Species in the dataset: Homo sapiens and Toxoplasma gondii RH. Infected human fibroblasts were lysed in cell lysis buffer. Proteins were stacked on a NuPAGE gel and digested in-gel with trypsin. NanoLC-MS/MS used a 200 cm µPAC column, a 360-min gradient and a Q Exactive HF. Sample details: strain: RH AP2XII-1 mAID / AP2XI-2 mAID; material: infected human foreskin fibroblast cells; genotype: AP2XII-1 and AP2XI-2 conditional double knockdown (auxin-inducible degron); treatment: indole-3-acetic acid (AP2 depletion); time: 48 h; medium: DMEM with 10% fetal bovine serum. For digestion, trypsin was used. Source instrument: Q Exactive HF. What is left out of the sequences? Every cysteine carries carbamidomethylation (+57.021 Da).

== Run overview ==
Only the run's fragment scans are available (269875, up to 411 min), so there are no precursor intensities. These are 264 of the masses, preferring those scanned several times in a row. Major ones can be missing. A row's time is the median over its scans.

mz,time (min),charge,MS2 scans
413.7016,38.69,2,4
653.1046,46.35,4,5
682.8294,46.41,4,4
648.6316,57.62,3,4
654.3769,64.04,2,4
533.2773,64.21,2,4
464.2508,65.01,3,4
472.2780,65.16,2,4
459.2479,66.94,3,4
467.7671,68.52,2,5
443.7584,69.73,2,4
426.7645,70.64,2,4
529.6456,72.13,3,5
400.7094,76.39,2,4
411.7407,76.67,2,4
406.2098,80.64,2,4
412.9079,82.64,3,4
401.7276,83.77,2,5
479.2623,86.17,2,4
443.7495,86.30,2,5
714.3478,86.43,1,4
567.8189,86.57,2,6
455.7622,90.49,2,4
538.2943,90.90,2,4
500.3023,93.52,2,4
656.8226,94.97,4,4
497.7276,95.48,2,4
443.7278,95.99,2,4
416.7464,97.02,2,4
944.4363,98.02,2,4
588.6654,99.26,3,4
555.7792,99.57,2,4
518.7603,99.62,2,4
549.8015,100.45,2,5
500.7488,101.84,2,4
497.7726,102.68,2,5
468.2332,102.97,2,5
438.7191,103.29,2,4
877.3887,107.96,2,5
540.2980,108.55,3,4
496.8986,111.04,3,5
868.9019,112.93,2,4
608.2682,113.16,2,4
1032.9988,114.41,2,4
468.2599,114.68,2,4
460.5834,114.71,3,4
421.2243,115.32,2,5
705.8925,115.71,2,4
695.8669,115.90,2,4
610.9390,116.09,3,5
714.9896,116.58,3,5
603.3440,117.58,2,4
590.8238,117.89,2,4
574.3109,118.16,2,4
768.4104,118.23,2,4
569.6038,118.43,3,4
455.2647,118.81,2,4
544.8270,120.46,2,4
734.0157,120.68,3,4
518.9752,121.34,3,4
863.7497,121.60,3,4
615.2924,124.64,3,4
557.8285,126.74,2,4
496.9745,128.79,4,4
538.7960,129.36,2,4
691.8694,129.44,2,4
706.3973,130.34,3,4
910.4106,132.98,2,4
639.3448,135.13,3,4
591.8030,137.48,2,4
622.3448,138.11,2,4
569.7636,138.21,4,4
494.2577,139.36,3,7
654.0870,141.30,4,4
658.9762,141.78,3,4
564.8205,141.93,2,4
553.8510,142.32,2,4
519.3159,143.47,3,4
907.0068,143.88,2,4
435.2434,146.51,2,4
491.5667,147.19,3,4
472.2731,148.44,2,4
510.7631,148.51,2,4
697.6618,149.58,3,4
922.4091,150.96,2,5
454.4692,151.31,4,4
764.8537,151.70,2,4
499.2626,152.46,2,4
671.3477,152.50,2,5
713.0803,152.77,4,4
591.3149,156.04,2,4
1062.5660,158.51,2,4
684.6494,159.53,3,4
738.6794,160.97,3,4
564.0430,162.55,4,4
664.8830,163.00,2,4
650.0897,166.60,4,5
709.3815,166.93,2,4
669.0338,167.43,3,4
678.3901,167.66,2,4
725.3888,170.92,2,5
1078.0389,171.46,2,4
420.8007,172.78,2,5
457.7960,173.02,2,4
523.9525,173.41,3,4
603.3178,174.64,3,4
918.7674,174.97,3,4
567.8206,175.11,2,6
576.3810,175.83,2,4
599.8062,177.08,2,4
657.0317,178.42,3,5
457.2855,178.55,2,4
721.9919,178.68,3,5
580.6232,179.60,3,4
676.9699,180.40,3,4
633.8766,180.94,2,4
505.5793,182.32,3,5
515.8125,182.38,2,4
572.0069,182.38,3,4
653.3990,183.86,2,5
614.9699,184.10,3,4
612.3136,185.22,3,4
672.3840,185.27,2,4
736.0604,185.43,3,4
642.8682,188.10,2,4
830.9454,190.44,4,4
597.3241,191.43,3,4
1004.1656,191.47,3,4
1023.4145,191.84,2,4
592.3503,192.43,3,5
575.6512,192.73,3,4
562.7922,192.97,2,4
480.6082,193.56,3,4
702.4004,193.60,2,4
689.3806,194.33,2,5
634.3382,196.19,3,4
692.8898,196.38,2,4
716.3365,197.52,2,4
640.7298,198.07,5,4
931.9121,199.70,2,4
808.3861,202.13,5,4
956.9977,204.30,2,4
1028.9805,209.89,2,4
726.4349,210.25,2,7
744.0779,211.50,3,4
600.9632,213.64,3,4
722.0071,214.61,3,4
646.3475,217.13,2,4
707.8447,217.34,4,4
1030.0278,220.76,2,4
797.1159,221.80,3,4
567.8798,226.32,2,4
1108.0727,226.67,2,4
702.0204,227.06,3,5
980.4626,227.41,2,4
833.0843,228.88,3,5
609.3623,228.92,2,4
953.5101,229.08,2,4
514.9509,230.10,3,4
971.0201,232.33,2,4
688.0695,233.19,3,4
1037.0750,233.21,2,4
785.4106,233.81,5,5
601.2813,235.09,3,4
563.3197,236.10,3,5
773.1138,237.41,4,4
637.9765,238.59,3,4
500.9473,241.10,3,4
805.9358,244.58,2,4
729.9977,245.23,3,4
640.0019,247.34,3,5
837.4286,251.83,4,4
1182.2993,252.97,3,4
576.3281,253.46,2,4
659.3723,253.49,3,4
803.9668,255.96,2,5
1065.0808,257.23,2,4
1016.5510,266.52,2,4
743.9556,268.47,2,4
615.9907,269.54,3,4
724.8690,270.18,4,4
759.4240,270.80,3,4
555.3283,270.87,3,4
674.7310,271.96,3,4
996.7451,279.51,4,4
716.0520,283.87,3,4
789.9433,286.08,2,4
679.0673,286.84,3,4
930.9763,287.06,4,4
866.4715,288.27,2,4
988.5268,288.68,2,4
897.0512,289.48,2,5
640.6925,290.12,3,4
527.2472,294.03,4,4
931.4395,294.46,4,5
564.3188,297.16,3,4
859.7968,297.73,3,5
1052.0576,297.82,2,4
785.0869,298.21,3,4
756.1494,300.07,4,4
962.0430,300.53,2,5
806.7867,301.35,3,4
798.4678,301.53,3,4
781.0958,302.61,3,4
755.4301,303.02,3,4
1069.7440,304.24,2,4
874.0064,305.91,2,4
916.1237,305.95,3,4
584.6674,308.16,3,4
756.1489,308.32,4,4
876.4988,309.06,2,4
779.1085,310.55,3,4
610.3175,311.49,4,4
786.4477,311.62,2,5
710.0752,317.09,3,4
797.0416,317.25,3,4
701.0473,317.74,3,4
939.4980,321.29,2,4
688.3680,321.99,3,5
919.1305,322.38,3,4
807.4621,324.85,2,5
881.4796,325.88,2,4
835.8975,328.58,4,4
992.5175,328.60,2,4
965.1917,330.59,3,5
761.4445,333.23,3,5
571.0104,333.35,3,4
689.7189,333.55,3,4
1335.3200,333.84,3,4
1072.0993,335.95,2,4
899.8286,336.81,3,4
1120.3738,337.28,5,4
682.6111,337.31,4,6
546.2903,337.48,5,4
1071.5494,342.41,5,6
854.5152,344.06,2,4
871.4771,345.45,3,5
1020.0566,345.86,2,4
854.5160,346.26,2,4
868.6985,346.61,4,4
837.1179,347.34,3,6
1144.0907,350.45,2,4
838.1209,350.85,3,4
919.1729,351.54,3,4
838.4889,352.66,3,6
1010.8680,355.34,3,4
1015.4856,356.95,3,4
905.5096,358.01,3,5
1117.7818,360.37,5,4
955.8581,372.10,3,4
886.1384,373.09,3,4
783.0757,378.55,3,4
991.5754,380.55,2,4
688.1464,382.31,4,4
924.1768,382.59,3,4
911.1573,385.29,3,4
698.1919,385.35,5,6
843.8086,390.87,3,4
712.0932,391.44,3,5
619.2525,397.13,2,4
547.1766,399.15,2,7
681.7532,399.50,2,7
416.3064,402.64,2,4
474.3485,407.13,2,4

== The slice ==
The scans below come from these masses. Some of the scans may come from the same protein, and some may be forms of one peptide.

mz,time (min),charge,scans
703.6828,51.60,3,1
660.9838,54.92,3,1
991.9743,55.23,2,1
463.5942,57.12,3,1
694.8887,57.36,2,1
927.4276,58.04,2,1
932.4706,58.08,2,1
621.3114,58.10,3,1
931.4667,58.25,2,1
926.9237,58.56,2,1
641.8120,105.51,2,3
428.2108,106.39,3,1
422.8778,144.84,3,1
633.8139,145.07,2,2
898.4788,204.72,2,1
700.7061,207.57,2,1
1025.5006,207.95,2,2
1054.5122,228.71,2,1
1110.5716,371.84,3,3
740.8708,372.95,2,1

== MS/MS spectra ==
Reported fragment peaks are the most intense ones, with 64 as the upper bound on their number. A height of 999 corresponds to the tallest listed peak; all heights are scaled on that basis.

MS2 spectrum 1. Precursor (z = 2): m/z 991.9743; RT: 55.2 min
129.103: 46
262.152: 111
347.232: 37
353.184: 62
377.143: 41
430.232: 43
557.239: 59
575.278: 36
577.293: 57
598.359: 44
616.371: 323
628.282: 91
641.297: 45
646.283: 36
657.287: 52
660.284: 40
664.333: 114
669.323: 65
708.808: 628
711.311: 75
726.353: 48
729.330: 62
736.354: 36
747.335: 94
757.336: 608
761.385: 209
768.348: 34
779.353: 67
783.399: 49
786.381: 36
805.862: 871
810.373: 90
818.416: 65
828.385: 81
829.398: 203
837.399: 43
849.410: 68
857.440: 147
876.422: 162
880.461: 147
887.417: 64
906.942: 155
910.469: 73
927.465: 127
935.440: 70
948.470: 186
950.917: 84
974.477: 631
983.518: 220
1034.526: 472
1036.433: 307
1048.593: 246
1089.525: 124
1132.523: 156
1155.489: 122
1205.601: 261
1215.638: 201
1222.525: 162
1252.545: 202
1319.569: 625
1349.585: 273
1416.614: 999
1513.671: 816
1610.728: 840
Fragment ions:
262.152  y(2)
761.385  y(7)
876.422  y(8)
1036.433  y(9)
1222.525  y(11)
1319.569  y(12)
660.284  y(12)^2+
1416.614  y(13)
708.808  y(13)^2+
1513.671  y(14)
757.336  y(14)^2+
1610.728  y(15)
805.862  y(15)^2+
Best hit: KIEPPPPADCDAAEIDSR with an M+2 precursor
Chance of being right: 90%
Source protein: Lengsin (BN1205_020740, B6KDM7, Toxoplasma gondii)

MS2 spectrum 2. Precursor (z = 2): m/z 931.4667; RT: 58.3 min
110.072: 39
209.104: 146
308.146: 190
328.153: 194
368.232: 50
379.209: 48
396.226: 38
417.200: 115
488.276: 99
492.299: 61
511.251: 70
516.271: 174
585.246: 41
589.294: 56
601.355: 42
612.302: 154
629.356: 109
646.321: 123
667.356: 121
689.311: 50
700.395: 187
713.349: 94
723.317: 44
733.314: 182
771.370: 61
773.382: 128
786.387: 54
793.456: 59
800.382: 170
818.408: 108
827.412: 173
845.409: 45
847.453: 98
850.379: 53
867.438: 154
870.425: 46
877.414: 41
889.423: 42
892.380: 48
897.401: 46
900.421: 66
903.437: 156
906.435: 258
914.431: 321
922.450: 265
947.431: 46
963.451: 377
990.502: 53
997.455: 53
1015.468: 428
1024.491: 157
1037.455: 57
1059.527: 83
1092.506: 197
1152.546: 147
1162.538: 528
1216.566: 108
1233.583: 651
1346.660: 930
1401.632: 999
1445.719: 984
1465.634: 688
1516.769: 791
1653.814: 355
Fragment ions:
511.251  y(4)
612.302  y(5)
713.349  y(6)
800.382  y(7)
914.431  y(8)
1015.468  y(9)
1162.538  y(10)
1233.583  y(11)
1346.660  y(12)
1445.719  y(13)
1516.769  y(14)
1653.814  y(15)
827.412  y(15)^2+
209.104  b(2)
417.200  b(4)
516.271  b(5)
629.356  b(6)
700.395  b(7)
847.453  b(8)
897.401  y(8)-NH3
997.455  y(9)-H2O
1216.566  y(11)-NH3
818.408  y(15)-H2O^2+
328.153  b(3)-H2O
488.276  a(5)
601.355  a(6)
922.450  parent-H2O^2+
379.209  internal-AHAV
110.072  imm. H
Best hit: HAHAVLAFTNSTTNSYK
Chance of being right: 98%
Source protein: Lengsin (BN1205_020740, B6KDM7, Toxoplasma gondii)

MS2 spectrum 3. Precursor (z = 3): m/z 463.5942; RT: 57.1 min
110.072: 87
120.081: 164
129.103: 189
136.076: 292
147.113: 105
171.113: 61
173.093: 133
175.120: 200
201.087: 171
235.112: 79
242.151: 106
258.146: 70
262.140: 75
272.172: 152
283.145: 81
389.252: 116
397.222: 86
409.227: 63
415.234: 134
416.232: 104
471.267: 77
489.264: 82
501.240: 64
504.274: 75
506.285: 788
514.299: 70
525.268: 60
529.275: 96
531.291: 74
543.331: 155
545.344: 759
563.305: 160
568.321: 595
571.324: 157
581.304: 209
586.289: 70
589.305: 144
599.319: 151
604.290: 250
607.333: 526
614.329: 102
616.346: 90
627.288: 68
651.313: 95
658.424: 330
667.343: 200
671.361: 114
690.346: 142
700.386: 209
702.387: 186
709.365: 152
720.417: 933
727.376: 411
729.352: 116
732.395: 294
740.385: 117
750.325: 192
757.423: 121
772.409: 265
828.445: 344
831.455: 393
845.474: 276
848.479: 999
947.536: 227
Fragment ions:
175.120  y(1)
272.172  y(2)
409.227  y(3)
506.285  y(4)
607.333  y(5)
720.417  y(6)
848.479  y(7)
947.536  y(8)
201.087  b(2)
831.455  y(7)-NH3
416.232  y(7)-NH3^2+
599.319  b(12)-NH3^2+
173.093  a(2)
242.151  internal-VAA
110.072  imm. H
Best hit: AEVAAVQLTPHPR
Chance of being right: 99%
Source protein: Lengsin (BN1205_020740, B6KDM7, Toxoplasma gondii)
Further peaks fit a co-eluting peptide: KGQTPSQIGVTLR (3+), giving y(3) 389.252, b(4) 415.234, y(5) 545.344, y(6) 658.424, b(7) 727.376

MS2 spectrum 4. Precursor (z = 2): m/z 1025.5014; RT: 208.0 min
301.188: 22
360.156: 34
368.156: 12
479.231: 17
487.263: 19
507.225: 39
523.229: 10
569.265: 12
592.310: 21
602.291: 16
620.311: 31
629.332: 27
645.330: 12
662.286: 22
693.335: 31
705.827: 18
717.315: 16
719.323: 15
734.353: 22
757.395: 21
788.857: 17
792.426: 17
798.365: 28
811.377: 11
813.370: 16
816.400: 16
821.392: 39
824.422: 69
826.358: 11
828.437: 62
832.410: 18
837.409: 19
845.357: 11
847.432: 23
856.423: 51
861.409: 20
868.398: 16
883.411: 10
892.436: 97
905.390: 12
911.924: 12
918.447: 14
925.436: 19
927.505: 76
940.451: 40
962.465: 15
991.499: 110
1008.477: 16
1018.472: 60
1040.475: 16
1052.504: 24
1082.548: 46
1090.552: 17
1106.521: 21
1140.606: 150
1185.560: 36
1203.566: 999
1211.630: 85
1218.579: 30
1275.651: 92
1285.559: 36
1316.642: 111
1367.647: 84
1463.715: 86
Fragment ions:
487.263  y(4)
645.330  y(6)
861.409  y(8)
962.465  y(9)
1106.521  y(11)
1203.566  y(12)
602.291  y(12)^2+
1316.642  y(13)
1463.715  y(14)
911.924  y(17)^2+
734.353  b(6)
847.432  b(7)
1185.560  y(12)-H2O
569.265  b(5)-H2O
717.315  b(6)-NH3
360.156  internal-PFD
507.225  internal-PFDF
620.311  internal-PFDFL
Best hit: NLPFDFLPSGTSESAPSQR
Chance of being right: 99%
Source protein: Signal recognition particle (SRP9) domain-containing protein (TGVEG_236130, V5B5F1, Toxoplasma gondii)

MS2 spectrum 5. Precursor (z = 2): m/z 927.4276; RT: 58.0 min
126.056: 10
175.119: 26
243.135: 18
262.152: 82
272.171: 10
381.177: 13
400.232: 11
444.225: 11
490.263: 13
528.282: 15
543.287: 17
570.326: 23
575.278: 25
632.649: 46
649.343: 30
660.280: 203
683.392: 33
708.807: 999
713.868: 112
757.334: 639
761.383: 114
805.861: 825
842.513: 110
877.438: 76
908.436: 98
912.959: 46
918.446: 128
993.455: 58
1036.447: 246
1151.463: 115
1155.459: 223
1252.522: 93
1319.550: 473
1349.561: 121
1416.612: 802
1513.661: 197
Fragment ions:
175.119  y(1)
262.152  y(2)
490.263  y(4)
761.383  y(7)
1036.447  y(9)
1151.463  y(10)
1319.550  y(12)
660.280  y(12)^2+
1416.612  y(13)
708.807  y(13)^2+
1513.661  y(14)
757.334  y(14)^2+
805.861  y(15)^2+
243.135  b(2)
381.177  internal-PPAD
Best hit: IEPPPPADCDAAEIDSR with an M+1 precursor
Chance of being right: 99%
Source protein: Lengsin (BN1205_020740, B6KDM7, Toxoplasma gondii)

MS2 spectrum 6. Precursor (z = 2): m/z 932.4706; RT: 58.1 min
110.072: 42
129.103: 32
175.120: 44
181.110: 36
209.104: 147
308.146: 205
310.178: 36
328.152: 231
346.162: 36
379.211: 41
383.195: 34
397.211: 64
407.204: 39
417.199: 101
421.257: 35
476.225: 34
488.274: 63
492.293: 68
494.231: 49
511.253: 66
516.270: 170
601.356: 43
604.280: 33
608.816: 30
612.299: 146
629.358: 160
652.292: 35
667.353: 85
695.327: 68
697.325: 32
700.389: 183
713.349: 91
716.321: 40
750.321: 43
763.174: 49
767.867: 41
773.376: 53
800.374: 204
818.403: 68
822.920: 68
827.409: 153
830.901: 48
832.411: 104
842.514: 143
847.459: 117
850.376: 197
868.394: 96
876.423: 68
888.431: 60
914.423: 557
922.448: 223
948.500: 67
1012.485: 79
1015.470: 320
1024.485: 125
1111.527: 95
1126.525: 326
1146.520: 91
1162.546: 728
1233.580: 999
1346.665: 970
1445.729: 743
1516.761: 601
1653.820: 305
Fragment ions:
310.178  y(2)
397.211  y(3)
511.253  y(4)
612.299  y(5)
713.349  y(6)
800.374  y(7)
914.423  y(8)
1015.470  y(9)
1162.546  y(10)
1233.580  y(11)
1346.665  y(12)
1445.729  y(13)
1516.761  y(14)
1653.820  y(15)
827.409  y(15)^2+
209.104  b(2)
346.162  b(3)
417.199  b(4)
516.270  b(5)
629.358  b(6)
700.389  b(7)
847.459  b(8)
948.500  b(9)
129.103  y(1)-H2O
494.231  y(4)-NH3
695.327  y(6)-H2O
818.403  y(15)-H2O^2+
328.152  b(3)-H2O
767.867  b(15)-H2O^2+
181.110  a(2)
488.274  a(5)
601.356  a(6)
922.448  parent-H2O^2+
379.211  internal-AHAV
421.257  internal-HAVL
110.072  imm. H
Best hit: HAHAVLAFTNSTTNSYK with an M+2 precursor
Chance of being right: 98%
Source protein: Lengsin (BN1205_020740, B6KDM7, Toxoplasma gondii)

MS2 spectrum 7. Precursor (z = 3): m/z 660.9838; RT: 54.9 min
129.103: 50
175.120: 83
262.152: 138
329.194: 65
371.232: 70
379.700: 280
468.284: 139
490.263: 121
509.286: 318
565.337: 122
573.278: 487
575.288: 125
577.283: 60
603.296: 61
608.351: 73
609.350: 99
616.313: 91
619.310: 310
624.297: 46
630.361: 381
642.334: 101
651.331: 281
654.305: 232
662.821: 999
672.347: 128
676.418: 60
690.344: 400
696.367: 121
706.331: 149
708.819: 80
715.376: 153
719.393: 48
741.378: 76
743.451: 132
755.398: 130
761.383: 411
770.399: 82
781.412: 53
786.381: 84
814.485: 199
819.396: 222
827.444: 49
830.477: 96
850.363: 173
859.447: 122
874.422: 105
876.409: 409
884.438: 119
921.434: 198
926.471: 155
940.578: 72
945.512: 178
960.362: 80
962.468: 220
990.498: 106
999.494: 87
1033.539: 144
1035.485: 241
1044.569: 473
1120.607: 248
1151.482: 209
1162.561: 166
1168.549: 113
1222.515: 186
Fragment ions:
175.120  y(1)
262.152  y(2)
490.263  y(4)
619.310  y(5)
690.344  y(6)
761.383  y(7)
876.409  y(8)
1151.482  y(10)
1222.515  y(11)
708.819  y(13)^2+
371.232  b(3)
468.284  b(4)
565.337  b(5)
830.477  b(8)
945.512  b(9)
575.288  internal-PPPPAD
Best hit: KIEPPPPADCDAAEIDSR
Chance of being right: 99%
Source protein: Lengsin (BN1205_020740, B6KDM7, Toxoplasma gondii)

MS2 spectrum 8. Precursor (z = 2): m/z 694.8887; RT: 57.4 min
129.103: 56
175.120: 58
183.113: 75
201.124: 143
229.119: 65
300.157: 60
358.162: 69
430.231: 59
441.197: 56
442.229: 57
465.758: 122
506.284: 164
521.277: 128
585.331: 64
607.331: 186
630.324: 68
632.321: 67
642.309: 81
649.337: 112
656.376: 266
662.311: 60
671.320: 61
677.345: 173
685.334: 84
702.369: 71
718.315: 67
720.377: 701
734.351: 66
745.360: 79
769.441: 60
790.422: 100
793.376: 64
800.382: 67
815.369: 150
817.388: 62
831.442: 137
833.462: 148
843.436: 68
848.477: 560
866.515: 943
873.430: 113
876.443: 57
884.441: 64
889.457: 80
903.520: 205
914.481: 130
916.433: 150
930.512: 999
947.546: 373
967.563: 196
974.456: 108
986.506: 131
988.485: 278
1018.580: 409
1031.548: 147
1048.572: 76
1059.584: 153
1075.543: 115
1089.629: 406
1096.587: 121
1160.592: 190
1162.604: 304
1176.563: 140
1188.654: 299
Same neutral mass as scan 3, at another charge and at about the same time. Recurring here: that scan's y(1), y(4), y(5), y(7) and y(8).
Fragment ions:
175.120  y(1)
506.284  y(4)
607.331  y(5)
848.477  y(7)
947.546  y(8)
1018.580  y(9)
1089.629  y(10)
300.157  b(3)
442.229  b(5)
831.442  y(7)-NH3
930.512  y(8)-NH3
465.758  y(8)-NH3^2+
Best hit: AEVAAVQLTPHPR
Chance of being right: 99%
Source protein: Lengsin (BN1205_020740, B6KDM7, Toxoplasma gondii)

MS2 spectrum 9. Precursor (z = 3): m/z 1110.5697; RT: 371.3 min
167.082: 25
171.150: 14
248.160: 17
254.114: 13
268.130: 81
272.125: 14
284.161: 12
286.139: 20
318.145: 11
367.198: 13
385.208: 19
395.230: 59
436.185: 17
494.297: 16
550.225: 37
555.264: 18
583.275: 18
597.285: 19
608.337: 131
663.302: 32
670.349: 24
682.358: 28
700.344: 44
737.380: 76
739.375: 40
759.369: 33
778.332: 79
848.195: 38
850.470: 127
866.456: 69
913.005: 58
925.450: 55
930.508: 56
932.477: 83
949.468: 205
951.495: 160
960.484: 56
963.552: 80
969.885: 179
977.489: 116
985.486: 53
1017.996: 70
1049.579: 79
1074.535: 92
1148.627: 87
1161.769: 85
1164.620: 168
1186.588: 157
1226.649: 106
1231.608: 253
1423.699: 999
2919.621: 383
Fragment ions:
248.160  y(2)
395.230  y(3)
494.297  y(4)
608.337  y(6)
737.380  y(7)
850.470  y(8)
963.552  y(9)
739.375  y(13)^2+
1231.608  y(22)^2+
1423.699  y(26)^2+
171.150  a(2)
254.114  internal-PSS-H2O
268.130  internal-PST-H2O
272.125  internal-PSS
284.161  internal-VPS
286.139  internal-PST
385.208  internal-VPST
Best hit: VVPSTPSSLSEVLDALEQDHDFLLEGGVFTK
Chance of being right: 90%
Source protein: Lengsin (BN1205_020740, B6KDM7, Toxoplasma gondii)

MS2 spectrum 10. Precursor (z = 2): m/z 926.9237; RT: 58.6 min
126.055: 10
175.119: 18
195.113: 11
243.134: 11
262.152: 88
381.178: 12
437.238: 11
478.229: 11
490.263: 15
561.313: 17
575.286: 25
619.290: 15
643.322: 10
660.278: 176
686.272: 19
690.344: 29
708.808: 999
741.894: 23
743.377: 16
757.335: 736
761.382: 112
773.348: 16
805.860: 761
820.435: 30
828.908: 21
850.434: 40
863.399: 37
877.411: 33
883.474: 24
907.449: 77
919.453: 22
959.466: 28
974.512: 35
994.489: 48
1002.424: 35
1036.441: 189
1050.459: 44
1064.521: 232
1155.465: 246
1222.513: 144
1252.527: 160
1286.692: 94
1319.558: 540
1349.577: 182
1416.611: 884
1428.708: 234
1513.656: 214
Relative to scan 7, the neutral mass is about 128.10 Da lighter. The peaks in common include that scan's y(1), y(2), y(4), y(6), y(7), y(11) and y(13)^2+. Shifted by that mass: that scan's b(3) to 243.134 (b(2) here), b(5) to 437.238 (b(4) here).
Fragment ions:
175.119  y(1)
262.152  y(2)
490.263  y(4)
690.344  y(6)
761.382  y(7)
1036.441  y(9)
1222.513  y(11)
1319.558  y(12)
660.278  y(12)^2+
1416.611  y(13)
708.808  y(13)^2+
1513.656  y(14)
757.335  y(14)^2+
805.860  y(15)^2+
243.134  b(2)
437.238  b(4)
743.377  y(7)-H2O
195.113  internal-PP
381.178  internal-PPAD
478.229  internal-PPPAD
575.286  internal-PPPPAD
Best hit: IEPPPPADCDAAEIDSR
Chance of being right: 99%
Source protein: Lengsin (BN1205_020740, B6KDM7, Toxoplasma gondii)

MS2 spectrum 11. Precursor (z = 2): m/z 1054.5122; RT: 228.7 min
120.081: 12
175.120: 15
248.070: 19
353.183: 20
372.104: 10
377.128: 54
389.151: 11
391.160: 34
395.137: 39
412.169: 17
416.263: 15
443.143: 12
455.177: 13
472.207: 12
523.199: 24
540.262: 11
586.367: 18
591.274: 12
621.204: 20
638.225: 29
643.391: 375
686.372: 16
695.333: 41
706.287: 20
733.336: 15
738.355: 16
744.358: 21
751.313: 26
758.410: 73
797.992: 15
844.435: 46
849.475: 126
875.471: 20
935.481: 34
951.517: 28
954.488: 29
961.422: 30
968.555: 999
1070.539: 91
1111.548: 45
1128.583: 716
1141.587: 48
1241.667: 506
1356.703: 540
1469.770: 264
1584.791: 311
Fragment ions: no ion series assigned
Best hit: unassigned
Seems to contain ions of: CSFQDLDLCPLDGGIQLR (2+), giving y(1) 175.120, b(2) 248.070, b(3) 395.137, y(3) 416.263, b(4) 523.199, y(5) 586.367, b(5) 638.225, y(6) 643.391, b(6) 751.313, y(7) 758.410, y(9) 968.555, y(10) 1128.583, y(11) 1241.667, y(13) 1469.770

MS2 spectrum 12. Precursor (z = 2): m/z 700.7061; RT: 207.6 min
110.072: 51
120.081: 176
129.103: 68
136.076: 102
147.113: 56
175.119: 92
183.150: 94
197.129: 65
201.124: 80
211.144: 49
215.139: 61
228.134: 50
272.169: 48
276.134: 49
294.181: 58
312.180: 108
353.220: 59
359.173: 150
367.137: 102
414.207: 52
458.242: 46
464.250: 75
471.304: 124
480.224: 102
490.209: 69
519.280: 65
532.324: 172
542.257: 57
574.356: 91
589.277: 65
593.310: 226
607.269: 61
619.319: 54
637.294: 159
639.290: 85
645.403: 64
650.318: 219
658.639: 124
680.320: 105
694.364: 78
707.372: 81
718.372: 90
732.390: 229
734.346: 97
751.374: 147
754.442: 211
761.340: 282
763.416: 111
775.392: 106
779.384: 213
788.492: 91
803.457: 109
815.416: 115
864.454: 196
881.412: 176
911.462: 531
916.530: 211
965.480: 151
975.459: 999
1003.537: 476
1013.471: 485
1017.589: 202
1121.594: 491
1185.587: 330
Fragment ions: no ion series assigned
Best hit: unassigned

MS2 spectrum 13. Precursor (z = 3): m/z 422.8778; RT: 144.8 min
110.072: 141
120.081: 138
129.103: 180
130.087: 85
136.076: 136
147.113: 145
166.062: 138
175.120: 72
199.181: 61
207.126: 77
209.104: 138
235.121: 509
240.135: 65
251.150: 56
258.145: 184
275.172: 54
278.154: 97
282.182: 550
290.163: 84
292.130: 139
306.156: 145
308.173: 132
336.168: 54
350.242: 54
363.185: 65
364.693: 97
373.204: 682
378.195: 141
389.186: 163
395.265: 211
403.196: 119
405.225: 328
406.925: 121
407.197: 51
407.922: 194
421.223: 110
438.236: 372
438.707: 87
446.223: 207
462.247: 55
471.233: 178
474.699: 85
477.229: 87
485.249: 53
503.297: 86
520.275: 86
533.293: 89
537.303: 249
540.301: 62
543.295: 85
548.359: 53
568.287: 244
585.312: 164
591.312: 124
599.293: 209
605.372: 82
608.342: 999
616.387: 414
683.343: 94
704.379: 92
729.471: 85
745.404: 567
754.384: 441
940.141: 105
Fragment ions:
147.113  y(1)
278.154  y(2)
407.197  y(3)
520.275  y(4)
683.343  y(5)
754.384  y(6)
446.223  y(7)^2+
129.103  y(1)-H2O
130.087  y(1)-NH3
389.186  y(3)-H2O
110.072  imm. H
120.081  imm. F
136.076  imm. Y
Best hit: DFIHAYIEMK
Chance of being right: 99%
Source protein: Lengsin (BN1205_020740, B6KDM7, Toxoplasma gondii)

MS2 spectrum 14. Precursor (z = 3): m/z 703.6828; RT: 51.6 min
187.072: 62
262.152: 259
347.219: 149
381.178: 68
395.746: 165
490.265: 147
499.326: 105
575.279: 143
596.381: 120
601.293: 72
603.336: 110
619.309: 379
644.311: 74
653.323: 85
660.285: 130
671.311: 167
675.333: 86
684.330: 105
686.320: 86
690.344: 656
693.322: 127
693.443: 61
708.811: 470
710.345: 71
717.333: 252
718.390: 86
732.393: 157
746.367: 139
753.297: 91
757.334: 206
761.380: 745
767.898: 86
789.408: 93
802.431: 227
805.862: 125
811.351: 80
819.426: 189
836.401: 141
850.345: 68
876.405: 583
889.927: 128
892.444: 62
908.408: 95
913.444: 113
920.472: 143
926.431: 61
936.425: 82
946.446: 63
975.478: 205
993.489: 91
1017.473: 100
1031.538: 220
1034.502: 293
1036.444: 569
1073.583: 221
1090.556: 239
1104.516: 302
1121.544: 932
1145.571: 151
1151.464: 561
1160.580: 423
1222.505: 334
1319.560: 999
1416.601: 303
Relative to scan 7, the neutral mass is about 128.10 Da heavier. Recurring here: that scan's y(4), y(5), y(6), y(7), y(8), y(10), y(11) and y(13)^2+. Shifted by that mass: scan 7's b(3) to 499.326 (b(4) here), b(4) to 596.381 (b(5) here).
Fragment ions:
262.152  y(2)
490.265  y(4)
619.309  y(5)
690.344  y(6)
761.380  y(7)
876.405  y(8)
1036.444  y(9)
1151.464  y(10)
1222.505  y(11)
1319.560  y(12)
660.285  y(12)^2+
1416.601  y(13)
708.811  y(13)^2+
757.334  y(14)^2+
805.862  y(15)^2+
499.326  b(4)
596.381  b(5)
347.219  b(6)^2+
395.746  b(7)^2+
710.345  b(13)^2+
601.293  y(5)-H2O
187.072  internal-AD
381.178  internal-PPAD
Best hit: KKIEPPPPADCDAAEIDSR
Chance of being right: 99%
Source protein: Lengsin (BN1205_020740, B6KDM7, Toxoplasma gondii)

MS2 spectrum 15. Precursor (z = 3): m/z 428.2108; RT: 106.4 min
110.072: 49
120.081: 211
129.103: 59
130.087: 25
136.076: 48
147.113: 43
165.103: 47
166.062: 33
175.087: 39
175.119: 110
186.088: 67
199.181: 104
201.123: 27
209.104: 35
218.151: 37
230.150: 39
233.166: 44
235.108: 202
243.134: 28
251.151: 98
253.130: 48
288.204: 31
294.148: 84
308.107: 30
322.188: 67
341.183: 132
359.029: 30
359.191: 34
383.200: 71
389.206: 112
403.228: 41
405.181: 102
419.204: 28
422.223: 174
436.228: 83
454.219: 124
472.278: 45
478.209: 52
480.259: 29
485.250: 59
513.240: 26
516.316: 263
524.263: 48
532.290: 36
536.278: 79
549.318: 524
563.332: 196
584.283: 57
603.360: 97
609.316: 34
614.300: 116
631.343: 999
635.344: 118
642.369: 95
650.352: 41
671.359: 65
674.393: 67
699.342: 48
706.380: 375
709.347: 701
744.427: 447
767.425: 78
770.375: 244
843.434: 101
Against scan 13, the neutral mass is about 16.00 Da heavier. The peaks in common include scan 13's y(1). Moved by the same mass, divided by the ion's charge: that scan's y(2) to 294.148, y(4) to 536.278, y(5) to 699.342, y(6) to 770.375, y(7)^2+ to 454.219.
Fragment ions:
147.113  y(1)
294.148  y(2)
536.278  y(4)
699.342  y(5)
770.375  y(6)
454.219  y(7)^2+
513.240  b(4)
584.283  b(5)
129.103  y(1)-H2O
130.087  y(1)-NH3
230.150  y(2)-CH4SO
359.191  y(3)-CH4SO
405.181  y(3)-H2O
472.278  y(4)-CH4SO
635.344  y(5)-CH4SO
706.380  y(6)-CH4SO
843.434  y(7)-CH4SO
422.223  y(7)-CH4SO^2+
235.108  a(2)
485.250  a(4)
110.072  imm. H
120.081  imm. F
136.076  imm. Y
Best hit: DFIHAYIEM[+15.9949]K
Chance of being right: 99%
Source protein: Lengsin (BN1205_020740, B6KDM7, Toxoplasma gondii)

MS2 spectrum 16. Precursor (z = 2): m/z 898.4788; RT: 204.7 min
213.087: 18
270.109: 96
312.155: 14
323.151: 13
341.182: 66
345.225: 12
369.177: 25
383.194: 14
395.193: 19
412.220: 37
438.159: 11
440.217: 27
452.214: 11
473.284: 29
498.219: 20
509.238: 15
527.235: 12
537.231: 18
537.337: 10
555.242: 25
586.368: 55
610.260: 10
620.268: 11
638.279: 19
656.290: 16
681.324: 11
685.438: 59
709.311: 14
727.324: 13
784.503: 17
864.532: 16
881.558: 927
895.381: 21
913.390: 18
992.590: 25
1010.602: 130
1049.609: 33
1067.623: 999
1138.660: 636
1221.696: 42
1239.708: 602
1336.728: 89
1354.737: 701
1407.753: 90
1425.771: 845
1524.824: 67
Fragment ions: no ion series assigned
Best hit: no confident match

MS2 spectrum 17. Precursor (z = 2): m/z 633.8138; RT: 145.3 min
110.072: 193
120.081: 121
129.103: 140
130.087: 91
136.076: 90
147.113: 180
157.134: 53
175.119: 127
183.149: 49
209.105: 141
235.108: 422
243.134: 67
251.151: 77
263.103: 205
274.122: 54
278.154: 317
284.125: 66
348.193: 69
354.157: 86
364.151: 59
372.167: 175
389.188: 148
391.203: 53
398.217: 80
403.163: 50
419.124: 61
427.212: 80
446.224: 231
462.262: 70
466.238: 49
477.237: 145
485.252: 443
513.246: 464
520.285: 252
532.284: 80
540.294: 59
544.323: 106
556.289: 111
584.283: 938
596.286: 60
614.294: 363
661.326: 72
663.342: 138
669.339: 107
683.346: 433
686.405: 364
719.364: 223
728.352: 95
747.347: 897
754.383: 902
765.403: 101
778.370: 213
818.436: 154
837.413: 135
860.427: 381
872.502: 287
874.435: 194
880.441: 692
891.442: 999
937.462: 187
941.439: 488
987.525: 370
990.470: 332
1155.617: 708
Same neutral mass as scan 13, in a different charge state and at about the same time. Recurring here: scan 13's y(1), y(2), y(4), y(5), y(6) and y(7)^2+.
Fragment ions:
147.113  y(1)
278.154  y(2)
520.285  y(4)
683.346  y(5)
754.383  y(6)
891.442  y(7)
446.224  y(7)^2+
263.103  b(2)
513.246  b(4)
584.283  b(5)
747.347  b(6)
860.427  b(7)
129.103  y(1)-H2O
130.087  y(1)-NH3
389.188  y(3)-H2O
235.108  a(2)
348.193  a(3)
485.252  a(4)
556.289  a(5)
209.105  internal-HA
243.134  internal-IE
251.151  internal-IH
372.167  internal-HAY
398.217  internal-FIH
477.237  internal-AYIE
110.072  imm. H
120.081  imm. F
136.076  imm. Y
Best hit: DFIHAYIEMK
Chance of being right: 99%
Source protein: Lengsin (BN1205_020740, B6KDM7, Toxoplasma gondii)

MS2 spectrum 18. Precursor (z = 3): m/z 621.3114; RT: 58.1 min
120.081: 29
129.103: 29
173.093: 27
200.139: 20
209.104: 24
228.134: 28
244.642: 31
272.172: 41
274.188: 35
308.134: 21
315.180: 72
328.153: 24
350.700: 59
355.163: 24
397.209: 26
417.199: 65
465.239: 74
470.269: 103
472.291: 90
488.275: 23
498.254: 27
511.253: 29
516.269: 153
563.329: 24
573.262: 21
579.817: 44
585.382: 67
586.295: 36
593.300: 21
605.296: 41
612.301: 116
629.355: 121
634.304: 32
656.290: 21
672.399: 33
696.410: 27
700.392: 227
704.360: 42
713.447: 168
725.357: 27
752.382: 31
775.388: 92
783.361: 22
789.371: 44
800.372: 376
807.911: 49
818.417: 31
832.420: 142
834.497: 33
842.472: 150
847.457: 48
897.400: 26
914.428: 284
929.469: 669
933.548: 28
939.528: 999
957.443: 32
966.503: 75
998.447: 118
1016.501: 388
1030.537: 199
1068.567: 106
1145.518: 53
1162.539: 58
The same neutral mass as scan 2, at another charge and at about the same time. Shared peaks include scan 2's b(6), b(7), b(8), y(4), y(5), y(7), y(8) and y(10).
Fragment ions:
397.209  y(3)
511.253  y(4)
612.301  y(5)
800.372  y(7)
914.428  y(8)
1162.539  y(10)
209.104  b(2)
417.199  b(4)
516.269  b(5)
629.355  b(6)
315.180  b(6)^2+
700.392  b(7)
350.700  b(7)^2+
847.457  b(8)
129.103  y(1)-H2O
783.361  y(7)-NH3
897.400  y(8)-NH3
998.447  y(9)-NH3
1145.518  y(10)-NH3
573.262  y(10)-NH3^2+
818.417  y(15)-H2O^2+
328.153  b(3)-H2O
498.254  b(5)-H2O
488.275  a(5)
672.399  a(7)
120.081  imm. F
Best hit: HAHAVLAFTNSTTNSYK
Chance of being right: 99%
Source protein: Lengsin (BN1205_020740, B6KDM7, Toxoplasma gondii)

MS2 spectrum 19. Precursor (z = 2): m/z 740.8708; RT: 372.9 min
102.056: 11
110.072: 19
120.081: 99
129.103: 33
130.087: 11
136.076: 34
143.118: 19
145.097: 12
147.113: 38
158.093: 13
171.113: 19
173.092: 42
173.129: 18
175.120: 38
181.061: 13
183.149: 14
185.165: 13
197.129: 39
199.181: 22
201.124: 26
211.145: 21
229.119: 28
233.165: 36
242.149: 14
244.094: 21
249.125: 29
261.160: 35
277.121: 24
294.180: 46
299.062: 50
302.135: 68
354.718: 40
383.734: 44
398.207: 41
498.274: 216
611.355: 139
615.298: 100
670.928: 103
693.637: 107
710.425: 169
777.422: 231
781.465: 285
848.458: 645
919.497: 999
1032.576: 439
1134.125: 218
Fragment ions: no ion series assigned
Best hit: unassigned

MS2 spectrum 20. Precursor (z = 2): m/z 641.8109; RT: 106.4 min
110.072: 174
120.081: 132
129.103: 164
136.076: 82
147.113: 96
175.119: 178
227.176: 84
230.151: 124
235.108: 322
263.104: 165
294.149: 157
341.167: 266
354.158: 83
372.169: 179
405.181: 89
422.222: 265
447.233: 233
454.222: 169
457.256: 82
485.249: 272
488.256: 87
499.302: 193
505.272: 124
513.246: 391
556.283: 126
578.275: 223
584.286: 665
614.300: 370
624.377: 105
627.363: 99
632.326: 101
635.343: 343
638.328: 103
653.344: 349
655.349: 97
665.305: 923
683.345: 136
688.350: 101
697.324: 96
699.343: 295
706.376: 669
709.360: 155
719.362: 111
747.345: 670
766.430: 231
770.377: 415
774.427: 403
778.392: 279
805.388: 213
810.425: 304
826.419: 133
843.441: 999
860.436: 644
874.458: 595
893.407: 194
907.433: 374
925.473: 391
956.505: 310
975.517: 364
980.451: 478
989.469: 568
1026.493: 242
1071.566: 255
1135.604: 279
Same neutral mass as scan 15, at another charge and at about the same time. Shared peaks include that scan's b(4), b(5), y(1), y(2), y(5), y(6) and y(7)^2+.
Fragment ions:
147.113  y(1)
294.149  y(2)
699.343  y(5)
770.377  y(6)
907.433  y(7)
454.222  y(7)^2+
263.104  b(2)
513.246  b(4)
584.286  b(5)
747.345  b(6)
860.436  b(7)
989.469  b(8)
129.103  y(1)-H2O
230.151  y(2)-CH4SO
405.181  y(3)-H2O
635.343  y(5)-CH4SO
341.167  y(5)-H2O^2+
706.376  y(6)-CH4SO
843.441  y(7)-CH4SO
422.222  y(7)-CH4SO^2+
235.108  a(2)
485.249  a(4)
372.169  internal-HAY
110.072  imm. H
120.081  imm. F
136.076  imm. Y
Best hit: DFIHAYIEM[+15.9949]K
Chance of being right: 99%
Source protein: Lengsin (BN1205_020740, B6KDM7, Toxoplasma gondii)
Further peaks fit a co-eluting peptide: VWMDPNEASDISMANSR (3+), giving y(1) 175.119, y(4) 447.233, y(5) 578.275, y(6) 665.305, y(7) 778.392, y(9) 980.451

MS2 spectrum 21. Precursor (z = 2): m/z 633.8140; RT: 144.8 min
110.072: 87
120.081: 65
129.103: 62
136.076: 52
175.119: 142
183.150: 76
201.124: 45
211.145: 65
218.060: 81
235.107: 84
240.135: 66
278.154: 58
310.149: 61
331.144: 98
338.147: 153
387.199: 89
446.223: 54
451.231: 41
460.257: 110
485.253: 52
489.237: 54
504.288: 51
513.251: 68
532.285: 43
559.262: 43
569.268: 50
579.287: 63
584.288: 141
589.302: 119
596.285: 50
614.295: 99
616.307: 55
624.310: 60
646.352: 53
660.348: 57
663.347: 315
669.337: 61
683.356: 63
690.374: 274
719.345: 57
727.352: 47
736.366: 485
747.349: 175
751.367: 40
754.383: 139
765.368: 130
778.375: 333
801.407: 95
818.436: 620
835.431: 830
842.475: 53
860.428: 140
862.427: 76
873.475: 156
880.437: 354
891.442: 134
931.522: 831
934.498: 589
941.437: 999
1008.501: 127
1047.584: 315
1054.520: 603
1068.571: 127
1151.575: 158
The same precursor as scan 17. The peaks in common include that scan's b(5), b(6), b(7), y(2), y(5), y(6), y(7) and y(7)^2+.
Fragment ions:
278.154  y(2)
683.356  y(5)
754.383  y(6)
891.442  y(7)
446.223  y(7)^2+
1151.575  y(9)
513.251  b(4)
584.288  b(5)
747.349  b(6)
860.428  b(7)
129.103  y(1)-H2O
736.366  y(6)-H2O
235.107  a(2)
485.253  a(4)
110.072  imm. H
120.081  imm. F
136.076  imm. Y
Best hit: DFIHAYIEMK
Chance of being right: 99%
Source protein: Lengsin (BN1205_020740, B6KDM7, Toxoplasma gondii)

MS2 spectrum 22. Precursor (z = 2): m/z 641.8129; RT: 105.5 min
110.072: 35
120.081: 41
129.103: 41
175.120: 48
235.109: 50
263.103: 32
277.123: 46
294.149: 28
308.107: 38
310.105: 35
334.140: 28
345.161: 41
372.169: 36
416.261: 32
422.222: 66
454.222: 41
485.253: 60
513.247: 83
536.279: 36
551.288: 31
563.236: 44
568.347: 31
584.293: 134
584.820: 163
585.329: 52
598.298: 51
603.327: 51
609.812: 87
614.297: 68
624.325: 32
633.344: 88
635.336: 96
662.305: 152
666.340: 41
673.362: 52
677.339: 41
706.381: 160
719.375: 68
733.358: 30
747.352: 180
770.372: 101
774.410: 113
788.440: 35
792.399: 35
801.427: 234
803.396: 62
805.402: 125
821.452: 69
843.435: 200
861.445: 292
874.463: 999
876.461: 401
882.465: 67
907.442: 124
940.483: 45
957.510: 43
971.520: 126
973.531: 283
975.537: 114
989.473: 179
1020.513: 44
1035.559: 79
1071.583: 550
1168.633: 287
Same neutral mass as scan 15, at another charge. The peaks in common include that scan's b(4), b(5), y(2), y(4), y(6) and y(7)^2+.
Fragment ions:
294.149  y(2)
536.279  y(4)
770.372  y(6)
907.442  y(7)
454.222  y(7)^2+
1020.513  y(8)
263.103  b(2)
513.247  b(4)
584.293  b(5)
747.352  b(6)
989.473  b(8)
129.103  y(1)-H2O
277.123  y(2)-NH3
706.381  y(6)-CH4SO
843.435  y(7)-CH4SO
422.222  y(7)-CH4SO^2+
235.109  a(2)
485.253  a(4)
609.812  parent-CH4SO^2+
110.072  imm. H
120.081  imm. F
Best hit: DFIHAYIEM[+15.9949]K
Chance of being right: 99%
Source protein: Lengsin (BN1205_020740, B6KDM7, Toxoplasma gondii)

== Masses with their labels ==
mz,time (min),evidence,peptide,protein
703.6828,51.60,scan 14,KKIEPPPPADCDAAEIDSR,Lengsin (B6KDM7)
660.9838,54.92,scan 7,KIEPPPPADCDAAEIDSR,Lengsin (B6KDM7)
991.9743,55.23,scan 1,KIEPPPPADCDAAEIDSR with an M+2 precursor,Lengsin (B6KDM7)
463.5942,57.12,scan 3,AEVAAVQLTPHPR,Lengsin (B6KDM7)
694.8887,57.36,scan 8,AEVAAVQLTPHPR,Lengsin (B6KDM7)
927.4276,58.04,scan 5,IEPPPPADCDAAEIDSR with an M+1 precursor,Lengsin (B6KDM7)
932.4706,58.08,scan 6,HAHAVLAFTNSTTNSYK with an M+2 precursor,Lengsin (B6KDM7)
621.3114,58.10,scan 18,HAHAVLAFTNSTTNSYK,Lengsin (B6KDM7)
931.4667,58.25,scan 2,HAHAVLAFTNSTTNSYK,Lengsin (B6KDM7)
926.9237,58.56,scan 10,IEPPPPADCDAAEIDSR,Lengsin (B6KDM7)
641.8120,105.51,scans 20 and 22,DFIHAYIEM[+15.9949]K,Lengsin (B6KDM7)
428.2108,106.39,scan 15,DFIHAYIEM[+15.9949]K,Lengsin (B6KDM7)
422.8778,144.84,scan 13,DFIHAYIEMK,Lengsin (B6KDM7)
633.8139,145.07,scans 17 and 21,DFIHAYIEMK,Lengsin (B6KDM7)
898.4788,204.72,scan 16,unlabelled,-
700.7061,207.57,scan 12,unlabelled,-
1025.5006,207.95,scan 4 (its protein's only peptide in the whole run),NLPFDFLPSGTSESAPSQR,Signal recognition particle (SRP9) domain-containing protein (V5B5F1) (rests on one peptide)
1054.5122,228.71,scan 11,unlabelled,-
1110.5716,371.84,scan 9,VVPSTPSSLSEVLDALEQDHDFLLEGGVFTK,Lengsin (B6KDM7)
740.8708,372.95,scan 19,unlabelled,-

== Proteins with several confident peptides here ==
- Scans 1, 2, 3, 5, 6, 7, 8, 9, 10, 13, 14, 15, 17, 18, 20, 21 and 22: 7 peptides of Lengsin (BN1205_020740, B6KDM7, Toxoplasma gondii). These scans cover residues 416-432, 498-557 and 559-571 of its 579 residues.